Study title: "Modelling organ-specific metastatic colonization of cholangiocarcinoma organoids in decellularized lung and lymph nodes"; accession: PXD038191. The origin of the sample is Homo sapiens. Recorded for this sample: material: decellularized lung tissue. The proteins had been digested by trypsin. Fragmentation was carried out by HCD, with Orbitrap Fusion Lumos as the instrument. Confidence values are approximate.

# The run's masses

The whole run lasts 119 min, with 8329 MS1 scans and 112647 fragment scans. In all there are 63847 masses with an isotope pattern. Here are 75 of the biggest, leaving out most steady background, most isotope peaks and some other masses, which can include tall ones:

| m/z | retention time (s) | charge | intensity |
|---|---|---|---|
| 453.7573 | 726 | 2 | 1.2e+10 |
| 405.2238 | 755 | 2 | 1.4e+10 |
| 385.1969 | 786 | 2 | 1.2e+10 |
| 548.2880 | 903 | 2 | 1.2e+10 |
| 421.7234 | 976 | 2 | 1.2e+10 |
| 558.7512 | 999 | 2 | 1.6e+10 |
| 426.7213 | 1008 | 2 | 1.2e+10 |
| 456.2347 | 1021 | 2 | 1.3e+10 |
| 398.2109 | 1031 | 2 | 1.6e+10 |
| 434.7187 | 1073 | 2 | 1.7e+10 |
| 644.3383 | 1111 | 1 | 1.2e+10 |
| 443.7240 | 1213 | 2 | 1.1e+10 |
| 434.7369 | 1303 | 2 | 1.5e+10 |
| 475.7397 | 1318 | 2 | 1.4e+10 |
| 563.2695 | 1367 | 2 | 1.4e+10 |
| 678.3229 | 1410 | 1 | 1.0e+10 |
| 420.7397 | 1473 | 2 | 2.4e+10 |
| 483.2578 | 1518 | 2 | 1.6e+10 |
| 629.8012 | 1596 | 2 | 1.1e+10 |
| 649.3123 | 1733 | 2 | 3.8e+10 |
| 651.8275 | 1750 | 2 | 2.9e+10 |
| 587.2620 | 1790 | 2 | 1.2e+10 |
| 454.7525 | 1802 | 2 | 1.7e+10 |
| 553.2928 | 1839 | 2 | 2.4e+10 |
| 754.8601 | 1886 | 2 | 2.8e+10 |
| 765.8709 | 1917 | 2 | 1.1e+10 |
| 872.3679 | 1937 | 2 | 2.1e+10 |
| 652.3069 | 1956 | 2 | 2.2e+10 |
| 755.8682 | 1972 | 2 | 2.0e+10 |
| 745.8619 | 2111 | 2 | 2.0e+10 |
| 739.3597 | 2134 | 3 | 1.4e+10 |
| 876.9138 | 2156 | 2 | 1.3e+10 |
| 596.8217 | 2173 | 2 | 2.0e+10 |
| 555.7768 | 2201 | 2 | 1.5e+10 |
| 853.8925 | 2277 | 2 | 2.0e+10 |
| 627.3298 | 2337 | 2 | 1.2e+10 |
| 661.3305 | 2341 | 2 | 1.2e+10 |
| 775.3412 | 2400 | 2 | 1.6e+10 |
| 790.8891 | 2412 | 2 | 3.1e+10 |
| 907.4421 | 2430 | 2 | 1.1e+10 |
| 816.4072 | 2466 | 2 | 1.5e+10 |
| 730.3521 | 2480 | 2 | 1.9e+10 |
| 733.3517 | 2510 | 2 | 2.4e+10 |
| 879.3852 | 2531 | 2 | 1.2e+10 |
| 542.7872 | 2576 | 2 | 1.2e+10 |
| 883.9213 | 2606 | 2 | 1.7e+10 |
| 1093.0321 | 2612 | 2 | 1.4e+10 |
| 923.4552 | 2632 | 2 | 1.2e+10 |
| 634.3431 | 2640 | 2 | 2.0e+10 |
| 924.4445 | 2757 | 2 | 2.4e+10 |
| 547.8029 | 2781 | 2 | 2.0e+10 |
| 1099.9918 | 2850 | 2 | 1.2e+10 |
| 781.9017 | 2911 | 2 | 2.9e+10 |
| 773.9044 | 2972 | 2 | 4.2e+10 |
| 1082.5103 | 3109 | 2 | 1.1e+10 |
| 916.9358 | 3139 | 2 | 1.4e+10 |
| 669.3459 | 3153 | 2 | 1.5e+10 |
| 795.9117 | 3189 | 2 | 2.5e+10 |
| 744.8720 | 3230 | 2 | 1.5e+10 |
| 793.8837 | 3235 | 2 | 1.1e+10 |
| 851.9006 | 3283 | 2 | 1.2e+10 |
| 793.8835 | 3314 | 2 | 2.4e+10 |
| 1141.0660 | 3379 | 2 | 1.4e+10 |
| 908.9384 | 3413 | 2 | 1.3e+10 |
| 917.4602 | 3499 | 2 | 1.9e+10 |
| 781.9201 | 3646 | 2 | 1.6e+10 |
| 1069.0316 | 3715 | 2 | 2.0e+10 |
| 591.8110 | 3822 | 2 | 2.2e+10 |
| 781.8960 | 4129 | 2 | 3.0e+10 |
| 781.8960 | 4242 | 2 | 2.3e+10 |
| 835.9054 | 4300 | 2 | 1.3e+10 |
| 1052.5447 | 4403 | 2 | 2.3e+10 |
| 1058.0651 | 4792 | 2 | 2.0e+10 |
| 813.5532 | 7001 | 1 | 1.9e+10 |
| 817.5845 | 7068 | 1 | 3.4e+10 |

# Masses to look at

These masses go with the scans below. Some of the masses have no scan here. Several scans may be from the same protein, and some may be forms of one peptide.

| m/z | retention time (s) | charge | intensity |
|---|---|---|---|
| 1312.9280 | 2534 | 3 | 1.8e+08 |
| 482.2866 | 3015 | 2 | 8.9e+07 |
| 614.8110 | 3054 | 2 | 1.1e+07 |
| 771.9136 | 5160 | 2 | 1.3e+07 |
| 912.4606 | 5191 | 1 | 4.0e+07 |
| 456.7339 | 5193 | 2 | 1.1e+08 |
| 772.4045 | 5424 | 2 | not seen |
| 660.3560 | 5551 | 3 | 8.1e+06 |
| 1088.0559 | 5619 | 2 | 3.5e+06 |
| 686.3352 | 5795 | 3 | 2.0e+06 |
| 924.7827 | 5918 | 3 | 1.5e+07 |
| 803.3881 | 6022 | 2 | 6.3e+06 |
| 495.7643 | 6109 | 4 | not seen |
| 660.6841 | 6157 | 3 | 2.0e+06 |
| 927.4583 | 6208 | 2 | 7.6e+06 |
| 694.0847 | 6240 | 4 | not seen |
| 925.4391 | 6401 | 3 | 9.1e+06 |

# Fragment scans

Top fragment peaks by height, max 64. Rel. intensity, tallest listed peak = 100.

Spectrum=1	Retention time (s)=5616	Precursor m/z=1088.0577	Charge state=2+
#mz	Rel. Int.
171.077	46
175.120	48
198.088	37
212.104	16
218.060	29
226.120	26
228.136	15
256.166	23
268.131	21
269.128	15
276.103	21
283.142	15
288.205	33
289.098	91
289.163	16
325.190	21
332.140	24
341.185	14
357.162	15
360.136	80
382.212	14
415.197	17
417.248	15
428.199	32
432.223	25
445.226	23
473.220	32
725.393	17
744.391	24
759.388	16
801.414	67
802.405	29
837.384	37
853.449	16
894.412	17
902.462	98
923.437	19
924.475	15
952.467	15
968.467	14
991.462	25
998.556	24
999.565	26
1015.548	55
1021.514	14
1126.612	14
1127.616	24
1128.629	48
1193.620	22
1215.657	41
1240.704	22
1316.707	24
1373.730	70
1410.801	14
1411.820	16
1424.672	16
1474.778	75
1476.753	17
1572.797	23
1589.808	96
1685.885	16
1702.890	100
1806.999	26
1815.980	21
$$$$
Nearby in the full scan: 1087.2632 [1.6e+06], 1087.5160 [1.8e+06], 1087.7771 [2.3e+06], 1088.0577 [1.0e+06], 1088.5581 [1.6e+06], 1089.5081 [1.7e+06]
Fragment annotation: 175.120: y1; 218.060: b2; 256.166: int. AAI; 288.205: y2; 289.098: b3; 332.140: a4; 360.136: b4; 417.248: y3; 445.226: a5; 473.220: b5; 744.391: y6; 801.414: y7; 902.462: y8; 1015.548: y9; 1128.629: y10; 1215.657: y11; 1316.707: y12; 1373.730: y13; 1474.778: y14; 1589.808: y15; 1702.890: y16; 1815.980: y17
Candidates, best first:
- GC(cam)AAILDTGTSLITGPTEEIR - 0.99
Protein: Napsin-A (NAPSA, O96009)

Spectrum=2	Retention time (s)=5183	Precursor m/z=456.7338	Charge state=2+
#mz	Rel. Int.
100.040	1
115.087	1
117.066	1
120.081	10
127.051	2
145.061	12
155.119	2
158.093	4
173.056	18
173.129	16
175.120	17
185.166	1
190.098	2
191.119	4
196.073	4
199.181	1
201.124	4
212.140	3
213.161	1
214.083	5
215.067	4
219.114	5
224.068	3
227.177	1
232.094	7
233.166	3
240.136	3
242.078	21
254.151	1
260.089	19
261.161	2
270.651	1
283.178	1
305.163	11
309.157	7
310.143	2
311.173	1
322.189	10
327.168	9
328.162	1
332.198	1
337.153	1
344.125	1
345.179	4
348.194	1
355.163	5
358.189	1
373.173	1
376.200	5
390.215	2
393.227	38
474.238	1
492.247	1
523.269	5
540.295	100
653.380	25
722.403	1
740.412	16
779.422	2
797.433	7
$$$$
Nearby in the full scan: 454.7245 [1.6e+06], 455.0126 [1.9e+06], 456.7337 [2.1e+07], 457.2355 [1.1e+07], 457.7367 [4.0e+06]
Fragment annotation: 120.081: immonium F; 145.061: a2; 158.093: y1-NH3; 173.056: b2; 173.129: int. SL-CO; 175.120: y1; 191.119: int. FA-CO; 201.124: int. SL; 219.114: int. FA; 232.094: a3; 233.166: int. LF-CO; 242.078: b3-H2O; 260.089: b3; 261.161: int. LF; 270.651: y4++; 305.163: y2-NH3; 322.189: y2; 332.198: int. LFA; 345.179: a4; 348.194: int. SLF; 355.163: b4-H2O; 373.173: b4; 376.200: y3-NH3; 390.215: y7-H2O++; 393.227: y3; 523.269: y4-NH3; 540.295: y4; 653.380: y5; 722.403: y6-H2O; 740.412: y6; 779.422: y7-H2O; 797.433: y7
Candidates, best first:
- N(deam)GSLFAFR - 0.99
Protein: Vitronectin (VTN, P04004)

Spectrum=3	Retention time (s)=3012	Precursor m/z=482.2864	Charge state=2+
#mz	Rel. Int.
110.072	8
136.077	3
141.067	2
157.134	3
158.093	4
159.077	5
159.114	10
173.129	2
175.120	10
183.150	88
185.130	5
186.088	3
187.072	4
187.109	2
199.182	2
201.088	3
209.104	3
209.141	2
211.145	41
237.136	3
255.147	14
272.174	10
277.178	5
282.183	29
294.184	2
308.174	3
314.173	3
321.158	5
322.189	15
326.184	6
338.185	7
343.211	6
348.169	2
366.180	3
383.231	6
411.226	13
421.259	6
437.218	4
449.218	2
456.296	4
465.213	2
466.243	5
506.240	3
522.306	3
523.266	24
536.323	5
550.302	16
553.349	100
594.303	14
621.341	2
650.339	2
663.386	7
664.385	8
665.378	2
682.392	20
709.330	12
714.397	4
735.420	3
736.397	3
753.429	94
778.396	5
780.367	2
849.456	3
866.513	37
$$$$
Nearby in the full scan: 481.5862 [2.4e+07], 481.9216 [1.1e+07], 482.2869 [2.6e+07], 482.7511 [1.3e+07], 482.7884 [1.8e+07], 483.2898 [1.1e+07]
Fragment annotation: 158.093: y1-NH3; 175.120: y1; 183.150: a2; 201.088: int. AE; 211.145: b2; 255.147: y2-NH3; 272.174: y2; 277.178: y5++; 282.183: b3; 314.173: int. LAE; 326.184: y3-NH3; 343.211: y3; 383.231: a4; 411.226: b4; 456.296: y4; 536.323: y5-NH3; 553.349: y5; 664.385: y6-H2O; 682.392: y6; 735.420: y7-H2O; 736.397: y7-NH3; 753.429: y7; 866.513: y8
Candidates, best first:
- PLAEPLAPR - 0.90
Likely also present: IAHVELADAGQYR [z=3] - 185.130: b2; 322.189: b3; 338.185: y2; 421.259: b4; 466.243: y3; 523.266: y4; 550.302: b5; 594.303: y5; 663.386: b6; 709.330: y6; 780.367: y7; 849.456: b8

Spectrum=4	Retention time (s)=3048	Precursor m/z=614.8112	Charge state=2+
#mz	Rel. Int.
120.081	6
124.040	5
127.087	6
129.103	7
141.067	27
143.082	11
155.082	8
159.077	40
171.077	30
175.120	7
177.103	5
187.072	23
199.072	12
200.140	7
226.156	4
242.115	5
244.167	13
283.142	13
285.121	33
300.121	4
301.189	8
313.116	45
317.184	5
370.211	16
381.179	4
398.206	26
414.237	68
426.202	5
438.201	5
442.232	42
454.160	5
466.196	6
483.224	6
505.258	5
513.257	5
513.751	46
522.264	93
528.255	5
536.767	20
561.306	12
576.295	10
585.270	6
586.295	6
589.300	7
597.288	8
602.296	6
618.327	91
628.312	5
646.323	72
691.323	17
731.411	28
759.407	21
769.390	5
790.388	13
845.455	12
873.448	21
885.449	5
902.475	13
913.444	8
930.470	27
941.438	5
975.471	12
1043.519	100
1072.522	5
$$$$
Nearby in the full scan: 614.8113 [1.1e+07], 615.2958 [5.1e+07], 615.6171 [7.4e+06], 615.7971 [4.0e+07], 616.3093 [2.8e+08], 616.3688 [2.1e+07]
Fragment annotation: 129.103: a2; 175.120: y1; 226.156: a3; 505.258: y5; 528.255: y11-NH3++; 536.767: y11++; 576.295: y6; 586.295: y12++; 691.323: y7; 790.388: y8; 975.471: y10; 1072.522: y11
Candidates, best first:
- GVPGQVDAAMAGR - 0.90
Protein: Vitronectin (VTN, P04004)

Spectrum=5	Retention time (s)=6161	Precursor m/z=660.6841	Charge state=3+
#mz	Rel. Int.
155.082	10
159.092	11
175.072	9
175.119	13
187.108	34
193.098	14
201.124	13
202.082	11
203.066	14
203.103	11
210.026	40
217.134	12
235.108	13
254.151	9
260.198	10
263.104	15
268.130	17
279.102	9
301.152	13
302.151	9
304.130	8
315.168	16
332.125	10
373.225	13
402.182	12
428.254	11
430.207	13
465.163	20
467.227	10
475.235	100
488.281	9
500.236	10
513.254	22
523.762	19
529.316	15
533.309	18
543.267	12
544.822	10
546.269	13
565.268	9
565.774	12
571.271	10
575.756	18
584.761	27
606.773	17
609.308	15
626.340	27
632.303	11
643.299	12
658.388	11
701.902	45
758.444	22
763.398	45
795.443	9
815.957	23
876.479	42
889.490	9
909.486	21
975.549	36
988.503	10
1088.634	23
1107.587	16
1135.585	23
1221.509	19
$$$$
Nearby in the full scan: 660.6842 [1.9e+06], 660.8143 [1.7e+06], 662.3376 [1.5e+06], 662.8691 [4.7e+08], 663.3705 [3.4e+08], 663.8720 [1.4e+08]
Fragment annotation: 175.072: a2; 175.119: y1; 203.066: b2; 315.168: int. ISN; 332.125: b3-H2O; 428.254: int. ISNL; 465.163: b4; 488.281: y8++; 513.254: y4; 544.822: y9++; 609.308: y5-NH3; 626.340: y5; 658.388: y11++; 701.902: y12++; 758.444: y13++; 763.398: y6; 815.957: y14++; 876.479: y7; 889.490: y15++; 975.549: y8; 1088.634: y9
Candidates, best first:
- N(deam)SFN(deam)ISNLLVLHLSHNR - 0.98
Protein: Prolargin (PRELP, P51888)

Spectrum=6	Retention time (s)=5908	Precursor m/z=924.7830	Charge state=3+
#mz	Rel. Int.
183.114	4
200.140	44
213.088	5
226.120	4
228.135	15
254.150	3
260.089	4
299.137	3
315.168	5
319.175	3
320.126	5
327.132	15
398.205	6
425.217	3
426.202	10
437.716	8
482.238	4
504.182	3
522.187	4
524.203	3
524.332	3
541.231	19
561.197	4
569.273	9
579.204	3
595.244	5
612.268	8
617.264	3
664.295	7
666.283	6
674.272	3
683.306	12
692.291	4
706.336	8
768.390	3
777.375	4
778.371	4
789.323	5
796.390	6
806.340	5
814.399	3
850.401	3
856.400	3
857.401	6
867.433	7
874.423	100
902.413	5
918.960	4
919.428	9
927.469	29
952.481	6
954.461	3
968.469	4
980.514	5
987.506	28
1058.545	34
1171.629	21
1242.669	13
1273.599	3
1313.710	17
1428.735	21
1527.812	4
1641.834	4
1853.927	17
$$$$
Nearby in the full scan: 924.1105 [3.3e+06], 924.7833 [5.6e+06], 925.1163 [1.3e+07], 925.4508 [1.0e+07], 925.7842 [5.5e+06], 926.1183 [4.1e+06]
Fragment annotation: 200.140: a2; 213.088: int. PD; 228.135: b2; 260.089: int. SDG; 315.168: b3; 319.175: y3; 320.126: int. DGF; 327.132: int. PDN; 426.202: int. PDNV; 437.716: y8++; 482.238: y4; 541.231: int. PDNVD; 569.273: y5; 612.268: int. PDNVDA; 617.264: b6-NH3; 706.336: y6; 777.375: y7; 789.323: b8-NH3; 806.340: b8; 857.401: y8-NH3; 874.423: y8; 918.960: y18-NH3++; 919.428: b9; 927.469: y18++; 987.506: y9; 1058.545: y10; 1171.629: y11; 1242.669: y12; 1313.710: y13; 1428.735: y14; 1527.812: y15; 1641.834: y16; 1853.927: y18
Candidates, best first:
- NISDGFDGIPDNVDAALALPAHSYSGR - 0.99
Protein: Vitronectin (VTN, P04004)

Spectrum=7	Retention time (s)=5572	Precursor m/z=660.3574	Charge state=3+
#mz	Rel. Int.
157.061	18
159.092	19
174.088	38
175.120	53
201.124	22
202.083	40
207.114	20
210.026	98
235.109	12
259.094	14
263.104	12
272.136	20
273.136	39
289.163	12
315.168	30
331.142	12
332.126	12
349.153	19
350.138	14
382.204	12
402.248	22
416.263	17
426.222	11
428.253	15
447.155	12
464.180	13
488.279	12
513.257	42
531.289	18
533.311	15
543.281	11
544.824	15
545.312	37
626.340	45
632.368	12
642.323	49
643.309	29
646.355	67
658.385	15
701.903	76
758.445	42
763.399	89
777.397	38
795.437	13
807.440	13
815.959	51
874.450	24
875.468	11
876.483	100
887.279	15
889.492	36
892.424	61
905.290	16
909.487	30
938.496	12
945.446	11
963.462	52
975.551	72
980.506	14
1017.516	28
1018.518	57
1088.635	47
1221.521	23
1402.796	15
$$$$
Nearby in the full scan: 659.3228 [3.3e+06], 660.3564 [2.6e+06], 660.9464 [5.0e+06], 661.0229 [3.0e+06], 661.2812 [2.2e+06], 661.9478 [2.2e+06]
Against scan 5, the neutral mass is about 0.98 Da lighter. Shared peaks include that scan's y8++, y9, y9++, y11++, y12++, y13++, y14++ and y15++. Moved by the same mass: that scan's b2 to 202.083, b4 to 464.180.
Fragment annotation: 174.088: a2; 175.120: y1; 201.124: int. IS; 202.083: b2; 207.114: int. SF-CO; 235.109: int. SF; 263.104: int. FN(deam); 272.136: y2-NH3; 289.163: y2; 315.168: int. ISN; 331.142: b3-H2O; 332.126: b3-NH3; 349.153: b3; 350.138: int. SFN(deam); 382.204: y6++; 426.222: y3; 428.253: int. ISNL; 447.155: b4-NH3; 464.180: b4; 488.279: y8++; 513.257: y4; 544.824: y9++; 626.340: y5; 658.385: y11++; 701.903: y12++; 758.445: y13++; 763.399: y6; 807.440: y14-NH3++; 815.959: y14++; 876.483: y7; 889.492: y15++; 975.551: y8; 1088.635: y9; 1402.796: y12
Candidates, best first:
- NSFN(deam)ISNLLVLHLSHNR - 0.99
Protein: Prolargin (PRELP, P51888)

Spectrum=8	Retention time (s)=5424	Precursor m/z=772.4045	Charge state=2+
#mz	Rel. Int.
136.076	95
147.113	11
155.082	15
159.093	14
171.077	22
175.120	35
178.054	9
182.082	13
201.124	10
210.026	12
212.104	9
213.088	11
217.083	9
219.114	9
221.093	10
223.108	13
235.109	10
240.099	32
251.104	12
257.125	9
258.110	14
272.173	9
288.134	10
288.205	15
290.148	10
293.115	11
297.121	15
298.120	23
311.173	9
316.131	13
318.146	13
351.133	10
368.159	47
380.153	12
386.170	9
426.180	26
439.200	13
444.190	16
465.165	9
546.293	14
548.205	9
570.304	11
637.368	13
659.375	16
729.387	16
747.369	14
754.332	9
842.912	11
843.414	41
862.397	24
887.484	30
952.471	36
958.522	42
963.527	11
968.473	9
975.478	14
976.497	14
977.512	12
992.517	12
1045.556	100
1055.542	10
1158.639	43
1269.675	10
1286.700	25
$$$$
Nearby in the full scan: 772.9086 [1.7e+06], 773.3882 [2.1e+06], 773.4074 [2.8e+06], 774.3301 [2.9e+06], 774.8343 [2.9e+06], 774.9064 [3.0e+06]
Fragment annotation: 175.120: y1; 240.099: b2-H2O; 258.110: b2; 288.205: y2; 368.159: b3-H2O; 386.170: b3; 546.293: y4; 659.375: y5; 754.332: b7-H2O; 887.484: y7; 958.522: y8; 1045.556: y9; 1158.639: y10; 1269.675: y11-NH3; 1286.700: y11
Candidates, best first:
- EQQLSAN(deam)IIEELR - 0.98
Protein: Sushi repeat-containing protein SRPX2 (SRPX2, O60687)

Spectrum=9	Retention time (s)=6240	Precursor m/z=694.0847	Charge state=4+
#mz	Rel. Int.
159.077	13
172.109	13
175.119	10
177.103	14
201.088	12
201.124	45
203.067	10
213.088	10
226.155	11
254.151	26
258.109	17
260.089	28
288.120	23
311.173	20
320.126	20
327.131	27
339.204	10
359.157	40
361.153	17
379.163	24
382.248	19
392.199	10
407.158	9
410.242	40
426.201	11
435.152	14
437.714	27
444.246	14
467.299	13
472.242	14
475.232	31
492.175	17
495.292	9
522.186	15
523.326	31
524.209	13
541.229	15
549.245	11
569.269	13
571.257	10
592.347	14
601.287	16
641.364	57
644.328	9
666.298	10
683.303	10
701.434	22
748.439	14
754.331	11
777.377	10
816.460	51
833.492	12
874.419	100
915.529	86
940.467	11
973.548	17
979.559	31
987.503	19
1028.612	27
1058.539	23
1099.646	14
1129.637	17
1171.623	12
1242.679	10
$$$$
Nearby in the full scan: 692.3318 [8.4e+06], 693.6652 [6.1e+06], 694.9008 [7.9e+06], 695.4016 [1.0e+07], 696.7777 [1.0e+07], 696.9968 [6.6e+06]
Fragment annotation: 175.119: y1; 437.714: y8++; 569.269: y5; 874.419: y8; 987.503: y9; 1058.539: y10; 1171.623: y11
Candidates, best first:
- NISDGFDGIPDN(deam)VDAALALPAHSYSGR - 0.40
- N(deam)ISDGFDGIPDNVDAALALPAHSYSGR - 0.40
The peaks do not settle the modification site.
Protein: Vitronectin (VTN, P04004), if the peptide is right

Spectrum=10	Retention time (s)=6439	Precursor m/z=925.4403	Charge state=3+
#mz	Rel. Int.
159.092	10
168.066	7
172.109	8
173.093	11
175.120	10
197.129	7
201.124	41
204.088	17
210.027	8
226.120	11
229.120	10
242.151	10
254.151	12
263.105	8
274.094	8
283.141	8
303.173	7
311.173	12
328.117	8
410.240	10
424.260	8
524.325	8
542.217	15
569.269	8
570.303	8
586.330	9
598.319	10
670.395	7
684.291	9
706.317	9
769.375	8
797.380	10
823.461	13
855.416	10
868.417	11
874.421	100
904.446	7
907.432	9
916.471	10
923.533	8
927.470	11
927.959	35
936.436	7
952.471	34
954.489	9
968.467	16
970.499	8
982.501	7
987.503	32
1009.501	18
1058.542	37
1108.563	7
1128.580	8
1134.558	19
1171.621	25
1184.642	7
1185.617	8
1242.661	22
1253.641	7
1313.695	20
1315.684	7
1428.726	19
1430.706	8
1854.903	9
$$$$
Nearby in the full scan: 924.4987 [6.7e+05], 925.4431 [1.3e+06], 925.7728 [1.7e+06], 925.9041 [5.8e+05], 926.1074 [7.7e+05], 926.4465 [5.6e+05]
Relative to scan 6, this peptide measures about 1.97 Da heavier. Shared peaks include that scan's y5, y8, y9, y10, y11, y12, y13 and y14.
Fragment annotation: 175.120: y1; 201.124: a2; 229.120: b2; 263.105: int. FD; 328.117: int. PDN(deam); 569.269: y5; 874.421: y8; 927.959: y18++; 987.503: y9; 1058.542: y10; 1171.621: y11; 1242.661: y12; 1313.695: y13; 1428.726: y14; 1854.903: y18
Candidates, best first:
- N(deam)ISDGFDGIPDN(deam)VDAALALPAHSYSGR - 0.80
Protein: Vitronectin (VTN, P04004), if the peptide is right

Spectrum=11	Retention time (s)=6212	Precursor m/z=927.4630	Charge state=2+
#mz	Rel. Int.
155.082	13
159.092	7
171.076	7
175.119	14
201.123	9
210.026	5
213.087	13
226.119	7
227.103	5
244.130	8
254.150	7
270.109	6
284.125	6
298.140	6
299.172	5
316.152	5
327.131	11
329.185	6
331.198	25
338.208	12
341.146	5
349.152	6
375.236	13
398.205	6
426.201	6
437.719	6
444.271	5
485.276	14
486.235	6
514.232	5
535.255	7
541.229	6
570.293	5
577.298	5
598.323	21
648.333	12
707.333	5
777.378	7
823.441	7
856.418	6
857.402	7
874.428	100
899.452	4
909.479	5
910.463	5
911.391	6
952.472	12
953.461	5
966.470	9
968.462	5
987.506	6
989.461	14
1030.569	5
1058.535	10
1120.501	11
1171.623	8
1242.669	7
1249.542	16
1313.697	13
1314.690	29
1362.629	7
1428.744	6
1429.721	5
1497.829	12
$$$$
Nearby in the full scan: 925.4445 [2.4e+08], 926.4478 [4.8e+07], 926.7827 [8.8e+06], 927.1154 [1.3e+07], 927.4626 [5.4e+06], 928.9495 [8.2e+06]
Compared with scan 6, the neutral mass is about 918.42 Da lighter. Recurring here: that scan's y7, y8, y9, y10, y11, y12, y13 and y14.
Fragment annotation: 175.119: y1; 213.087: b2; 327.131: b3; 398.205: a4; 426.201: b4; 541.229: b5; 577.298: y11-H2O++; 777.378: y7; 856.418: y8-H2O; 857.402: y8-NH3; 874.428: y8; 987.506: y9; 1058.535: y10; 1171.623: y11; 1242.669: y12; 1313.697: y13; 1428.744: y14
Candidates, best first:
- PDNVDAALALPAHSYSGR - 0.99
Protein: Vitronectin (VTN, P04004)

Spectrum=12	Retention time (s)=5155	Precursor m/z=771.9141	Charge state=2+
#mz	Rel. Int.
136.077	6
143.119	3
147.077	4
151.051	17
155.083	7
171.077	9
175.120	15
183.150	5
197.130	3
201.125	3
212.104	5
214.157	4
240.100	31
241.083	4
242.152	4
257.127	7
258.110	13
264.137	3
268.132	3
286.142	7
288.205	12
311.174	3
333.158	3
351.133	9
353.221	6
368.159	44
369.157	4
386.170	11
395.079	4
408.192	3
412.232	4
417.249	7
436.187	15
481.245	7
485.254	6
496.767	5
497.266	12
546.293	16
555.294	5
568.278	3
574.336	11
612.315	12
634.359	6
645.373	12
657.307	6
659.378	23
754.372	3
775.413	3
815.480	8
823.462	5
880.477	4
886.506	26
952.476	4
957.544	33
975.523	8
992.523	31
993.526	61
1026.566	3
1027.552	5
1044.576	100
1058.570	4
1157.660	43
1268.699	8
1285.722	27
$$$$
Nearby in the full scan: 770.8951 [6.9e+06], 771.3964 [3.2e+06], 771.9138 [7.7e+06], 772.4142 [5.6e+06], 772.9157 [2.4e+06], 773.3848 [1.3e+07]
Against scan 8, this peptide measures about 0.98 Da lighter. The peaks in common include that scan's b2, b3, y1, y2, y4 and y5. Moved by the same mass: scan 8's y7 to 886.506, y8 to 957.544, y9 to 1044.576, y10 to 1157.660, y11 to 1285.722.
Fragment annotation: 175.120: y1; 201.125: int. LS; 214.157: int. QL-CO; 240.100: b2-H2O; 241.083: b2-NH3; 242.152: int. QL; 257.127: int. QQ; 258.110: b2; 288.205: y2; 368.159: b3-H2O; 386.170: b3; 417.249: y3; 481.245: b4-H2O; 546.293: y4; 568.278: b5-H2O; 634.359: y11-H2O++; 659.378: y5; 886.506: y7; 957.544: y8; 1026.566: y9-H2O; 1027.552: y9-NH3; 1044.576: y9; 1157.660: y10; 1268.699: y11-NH3; 1285.722: y11
Candidates, best first:
- EQQLSANIIEELR - 0.99
Protein: Sushi repeat-containing protein SRPX2 (SRPX2, O60687)

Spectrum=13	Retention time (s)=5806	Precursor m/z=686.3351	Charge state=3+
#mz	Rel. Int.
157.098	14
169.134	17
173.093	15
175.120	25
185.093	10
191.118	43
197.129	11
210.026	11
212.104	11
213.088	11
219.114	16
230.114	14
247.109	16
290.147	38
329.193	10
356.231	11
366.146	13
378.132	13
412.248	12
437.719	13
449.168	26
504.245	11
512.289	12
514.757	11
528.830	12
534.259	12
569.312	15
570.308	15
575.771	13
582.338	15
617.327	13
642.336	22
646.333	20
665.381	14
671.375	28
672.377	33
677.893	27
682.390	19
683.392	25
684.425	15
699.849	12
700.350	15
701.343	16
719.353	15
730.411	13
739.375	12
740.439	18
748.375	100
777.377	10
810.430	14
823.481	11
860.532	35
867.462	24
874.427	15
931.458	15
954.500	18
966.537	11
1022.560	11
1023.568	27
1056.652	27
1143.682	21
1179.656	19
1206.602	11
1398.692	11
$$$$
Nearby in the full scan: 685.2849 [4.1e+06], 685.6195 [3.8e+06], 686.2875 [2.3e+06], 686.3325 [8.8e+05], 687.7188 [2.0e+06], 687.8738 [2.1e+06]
Fragment annotation: 175.120: y1; 191.118: a2; 219.114: b2; 290.147: y2; 378.132: int. FDD; 449.168: b4; 504.245: y4; 617.327: y5; 642.336: y11++; 699.849: y12++; 700.350: y12++ isotope; 730.411: y6; 739.375: y13-H2O++; 748.375: y13++; 777.377: b14++; 954.500: y8; 1398.692: y12
Candidates, best first:
- AFDDIPN(deam)SELSHLIVDDR - 0.98
Protein: Carbohydrate sulfotransferase 12 (CHST12, Q9NRB3)

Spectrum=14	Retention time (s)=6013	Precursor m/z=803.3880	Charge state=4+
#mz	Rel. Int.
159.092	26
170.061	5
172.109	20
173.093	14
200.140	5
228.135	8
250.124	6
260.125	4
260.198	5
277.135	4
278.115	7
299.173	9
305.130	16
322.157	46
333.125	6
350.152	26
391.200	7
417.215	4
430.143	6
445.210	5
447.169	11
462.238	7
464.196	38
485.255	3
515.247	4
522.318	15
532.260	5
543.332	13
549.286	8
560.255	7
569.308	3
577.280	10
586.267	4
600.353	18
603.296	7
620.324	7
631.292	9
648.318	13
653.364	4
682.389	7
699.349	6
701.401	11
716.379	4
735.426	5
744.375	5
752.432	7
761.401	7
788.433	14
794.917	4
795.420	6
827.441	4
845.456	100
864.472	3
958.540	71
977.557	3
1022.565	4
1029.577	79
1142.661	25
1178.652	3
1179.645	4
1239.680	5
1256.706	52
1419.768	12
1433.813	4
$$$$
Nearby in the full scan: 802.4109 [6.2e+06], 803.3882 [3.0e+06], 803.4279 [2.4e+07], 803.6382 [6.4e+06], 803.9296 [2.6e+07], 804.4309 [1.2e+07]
Fragment annotation: 515.247: b5; 522.318: y4; 699.349: y18+++; 735.426: y6; 864.472: y7; 977.557: y8
Candidates, best first:
- IN(deam)GTQIC(cam)PN(deam)DLVAFHDFSSDLENVPHLR - 0.35
- INGTQ(deam)IC(cam)PN(deam)DLVAFHDFSSDLENVPHLR - 0.20
The peaks do not settle the modification site.
Protein: Prolargin (PRELP, P51888), if the peptide is right

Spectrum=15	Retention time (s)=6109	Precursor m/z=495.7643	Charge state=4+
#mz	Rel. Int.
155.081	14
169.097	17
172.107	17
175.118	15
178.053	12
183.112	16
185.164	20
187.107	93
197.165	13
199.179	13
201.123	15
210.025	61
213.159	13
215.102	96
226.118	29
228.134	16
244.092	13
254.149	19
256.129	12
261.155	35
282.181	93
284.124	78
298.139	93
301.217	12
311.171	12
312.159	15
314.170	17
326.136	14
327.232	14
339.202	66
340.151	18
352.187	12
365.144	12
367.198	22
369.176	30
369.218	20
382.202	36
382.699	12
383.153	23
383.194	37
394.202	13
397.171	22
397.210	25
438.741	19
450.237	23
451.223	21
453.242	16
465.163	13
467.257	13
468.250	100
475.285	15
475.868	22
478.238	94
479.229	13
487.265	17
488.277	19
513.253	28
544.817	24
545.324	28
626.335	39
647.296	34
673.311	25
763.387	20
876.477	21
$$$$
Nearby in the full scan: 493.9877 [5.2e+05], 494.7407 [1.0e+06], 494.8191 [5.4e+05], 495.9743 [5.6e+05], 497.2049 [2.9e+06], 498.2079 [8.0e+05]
Same neutral mass as scan 5, in a different charge state. Recurring here: scan 5's b4, y1, y4, y5, y6, y7, y8++ and y9++.
Fragment annotation: 175.118: y1; 382.202: y6++; 438.741: y7++; 465.163: b4; 488.277: y8++; 513.253: y4; 544.817: y9++; 545.324: y9++ isotope; 626.335: y5; 763.387: y6; 876.477: y7
Candidates, best first:
- N(deam)SFN(deam)ISNLLVLHLSHNR - 0.70
- N(deam)SFNISN(deam)LLVLHLSHNR - 0.10
- NSFN(deam)ISN(deam)LLVLHLSHNR - 0.05
The peaks do not settle the modification site.
Protein: Prolargin (PRELP, P51888)

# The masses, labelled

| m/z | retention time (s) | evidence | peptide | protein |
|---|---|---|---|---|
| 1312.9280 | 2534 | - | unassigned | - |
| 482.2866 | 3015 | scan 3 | PLAEPLAPR | - |
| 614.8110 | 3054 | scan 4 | GVPGQVDAAMAGR | VTN |
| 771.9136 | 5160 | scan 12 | EQQLSANIIEELR | SRPX2 |
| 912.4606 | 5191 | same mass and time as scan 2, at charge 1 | N(deam)GSLFAFR | VTN |
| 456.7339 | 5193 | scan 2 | N(deam)GSLFAFR | VTN |
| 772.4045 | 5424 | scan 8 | EQQLSAN(deam)IIEELR | SRPX2 |
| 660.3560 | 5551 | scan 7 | NSFN(deam)ISNLLVLHLSHNR | PRELP |
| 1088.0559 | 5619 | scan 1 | GC(cam)AAILDTGTSLITGPTEEIR | NAPSA |
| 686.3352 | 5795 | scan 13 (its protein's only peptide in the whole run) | AFDDIPN(deam)SELSHLIVDDR | CHST12 (rests on one peptide) |
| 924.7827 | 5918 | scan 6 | NISDGFDGIPDNVDAALALPAHSYSGR | VTN |
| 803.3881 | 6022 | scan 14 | IN(deam)GTQIC(cam)PN(deam)DLVAFHDFSSDLENVPHLR (only a guess) | PRELP, if the peptide is right |
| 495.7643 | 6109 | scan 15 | N(deam)SFN(deam)ISNLLVLHLSHNR (site uncertain) | PRELP |
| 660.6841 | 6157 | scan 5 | N(deam)SFN(deam)ISNLLVLHLSHNR | PRELP |
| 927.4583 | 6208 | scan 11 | PDNVDAALALPAHSYSGR | VTN |
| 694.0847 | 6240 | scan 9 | NISDGFDGIPDN(deam)VDAALALPAHSYSGR (only a guess) | VTN, if the peptide is right |
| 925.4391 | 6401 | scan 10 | N(deam)ISDGFDGIPDN(deam)VDAALALPAHSYSGR (uncertain) | VTN, if the peptide is right |

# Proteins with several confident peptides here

- Scans 2, 4, 6 and 11: 4 peptides of Vitronectin (VTN, P04004). These scans cover residues 169-176, 242-268 and 341-353 of its 478 residues. Scans 9 and 10 may belong here too.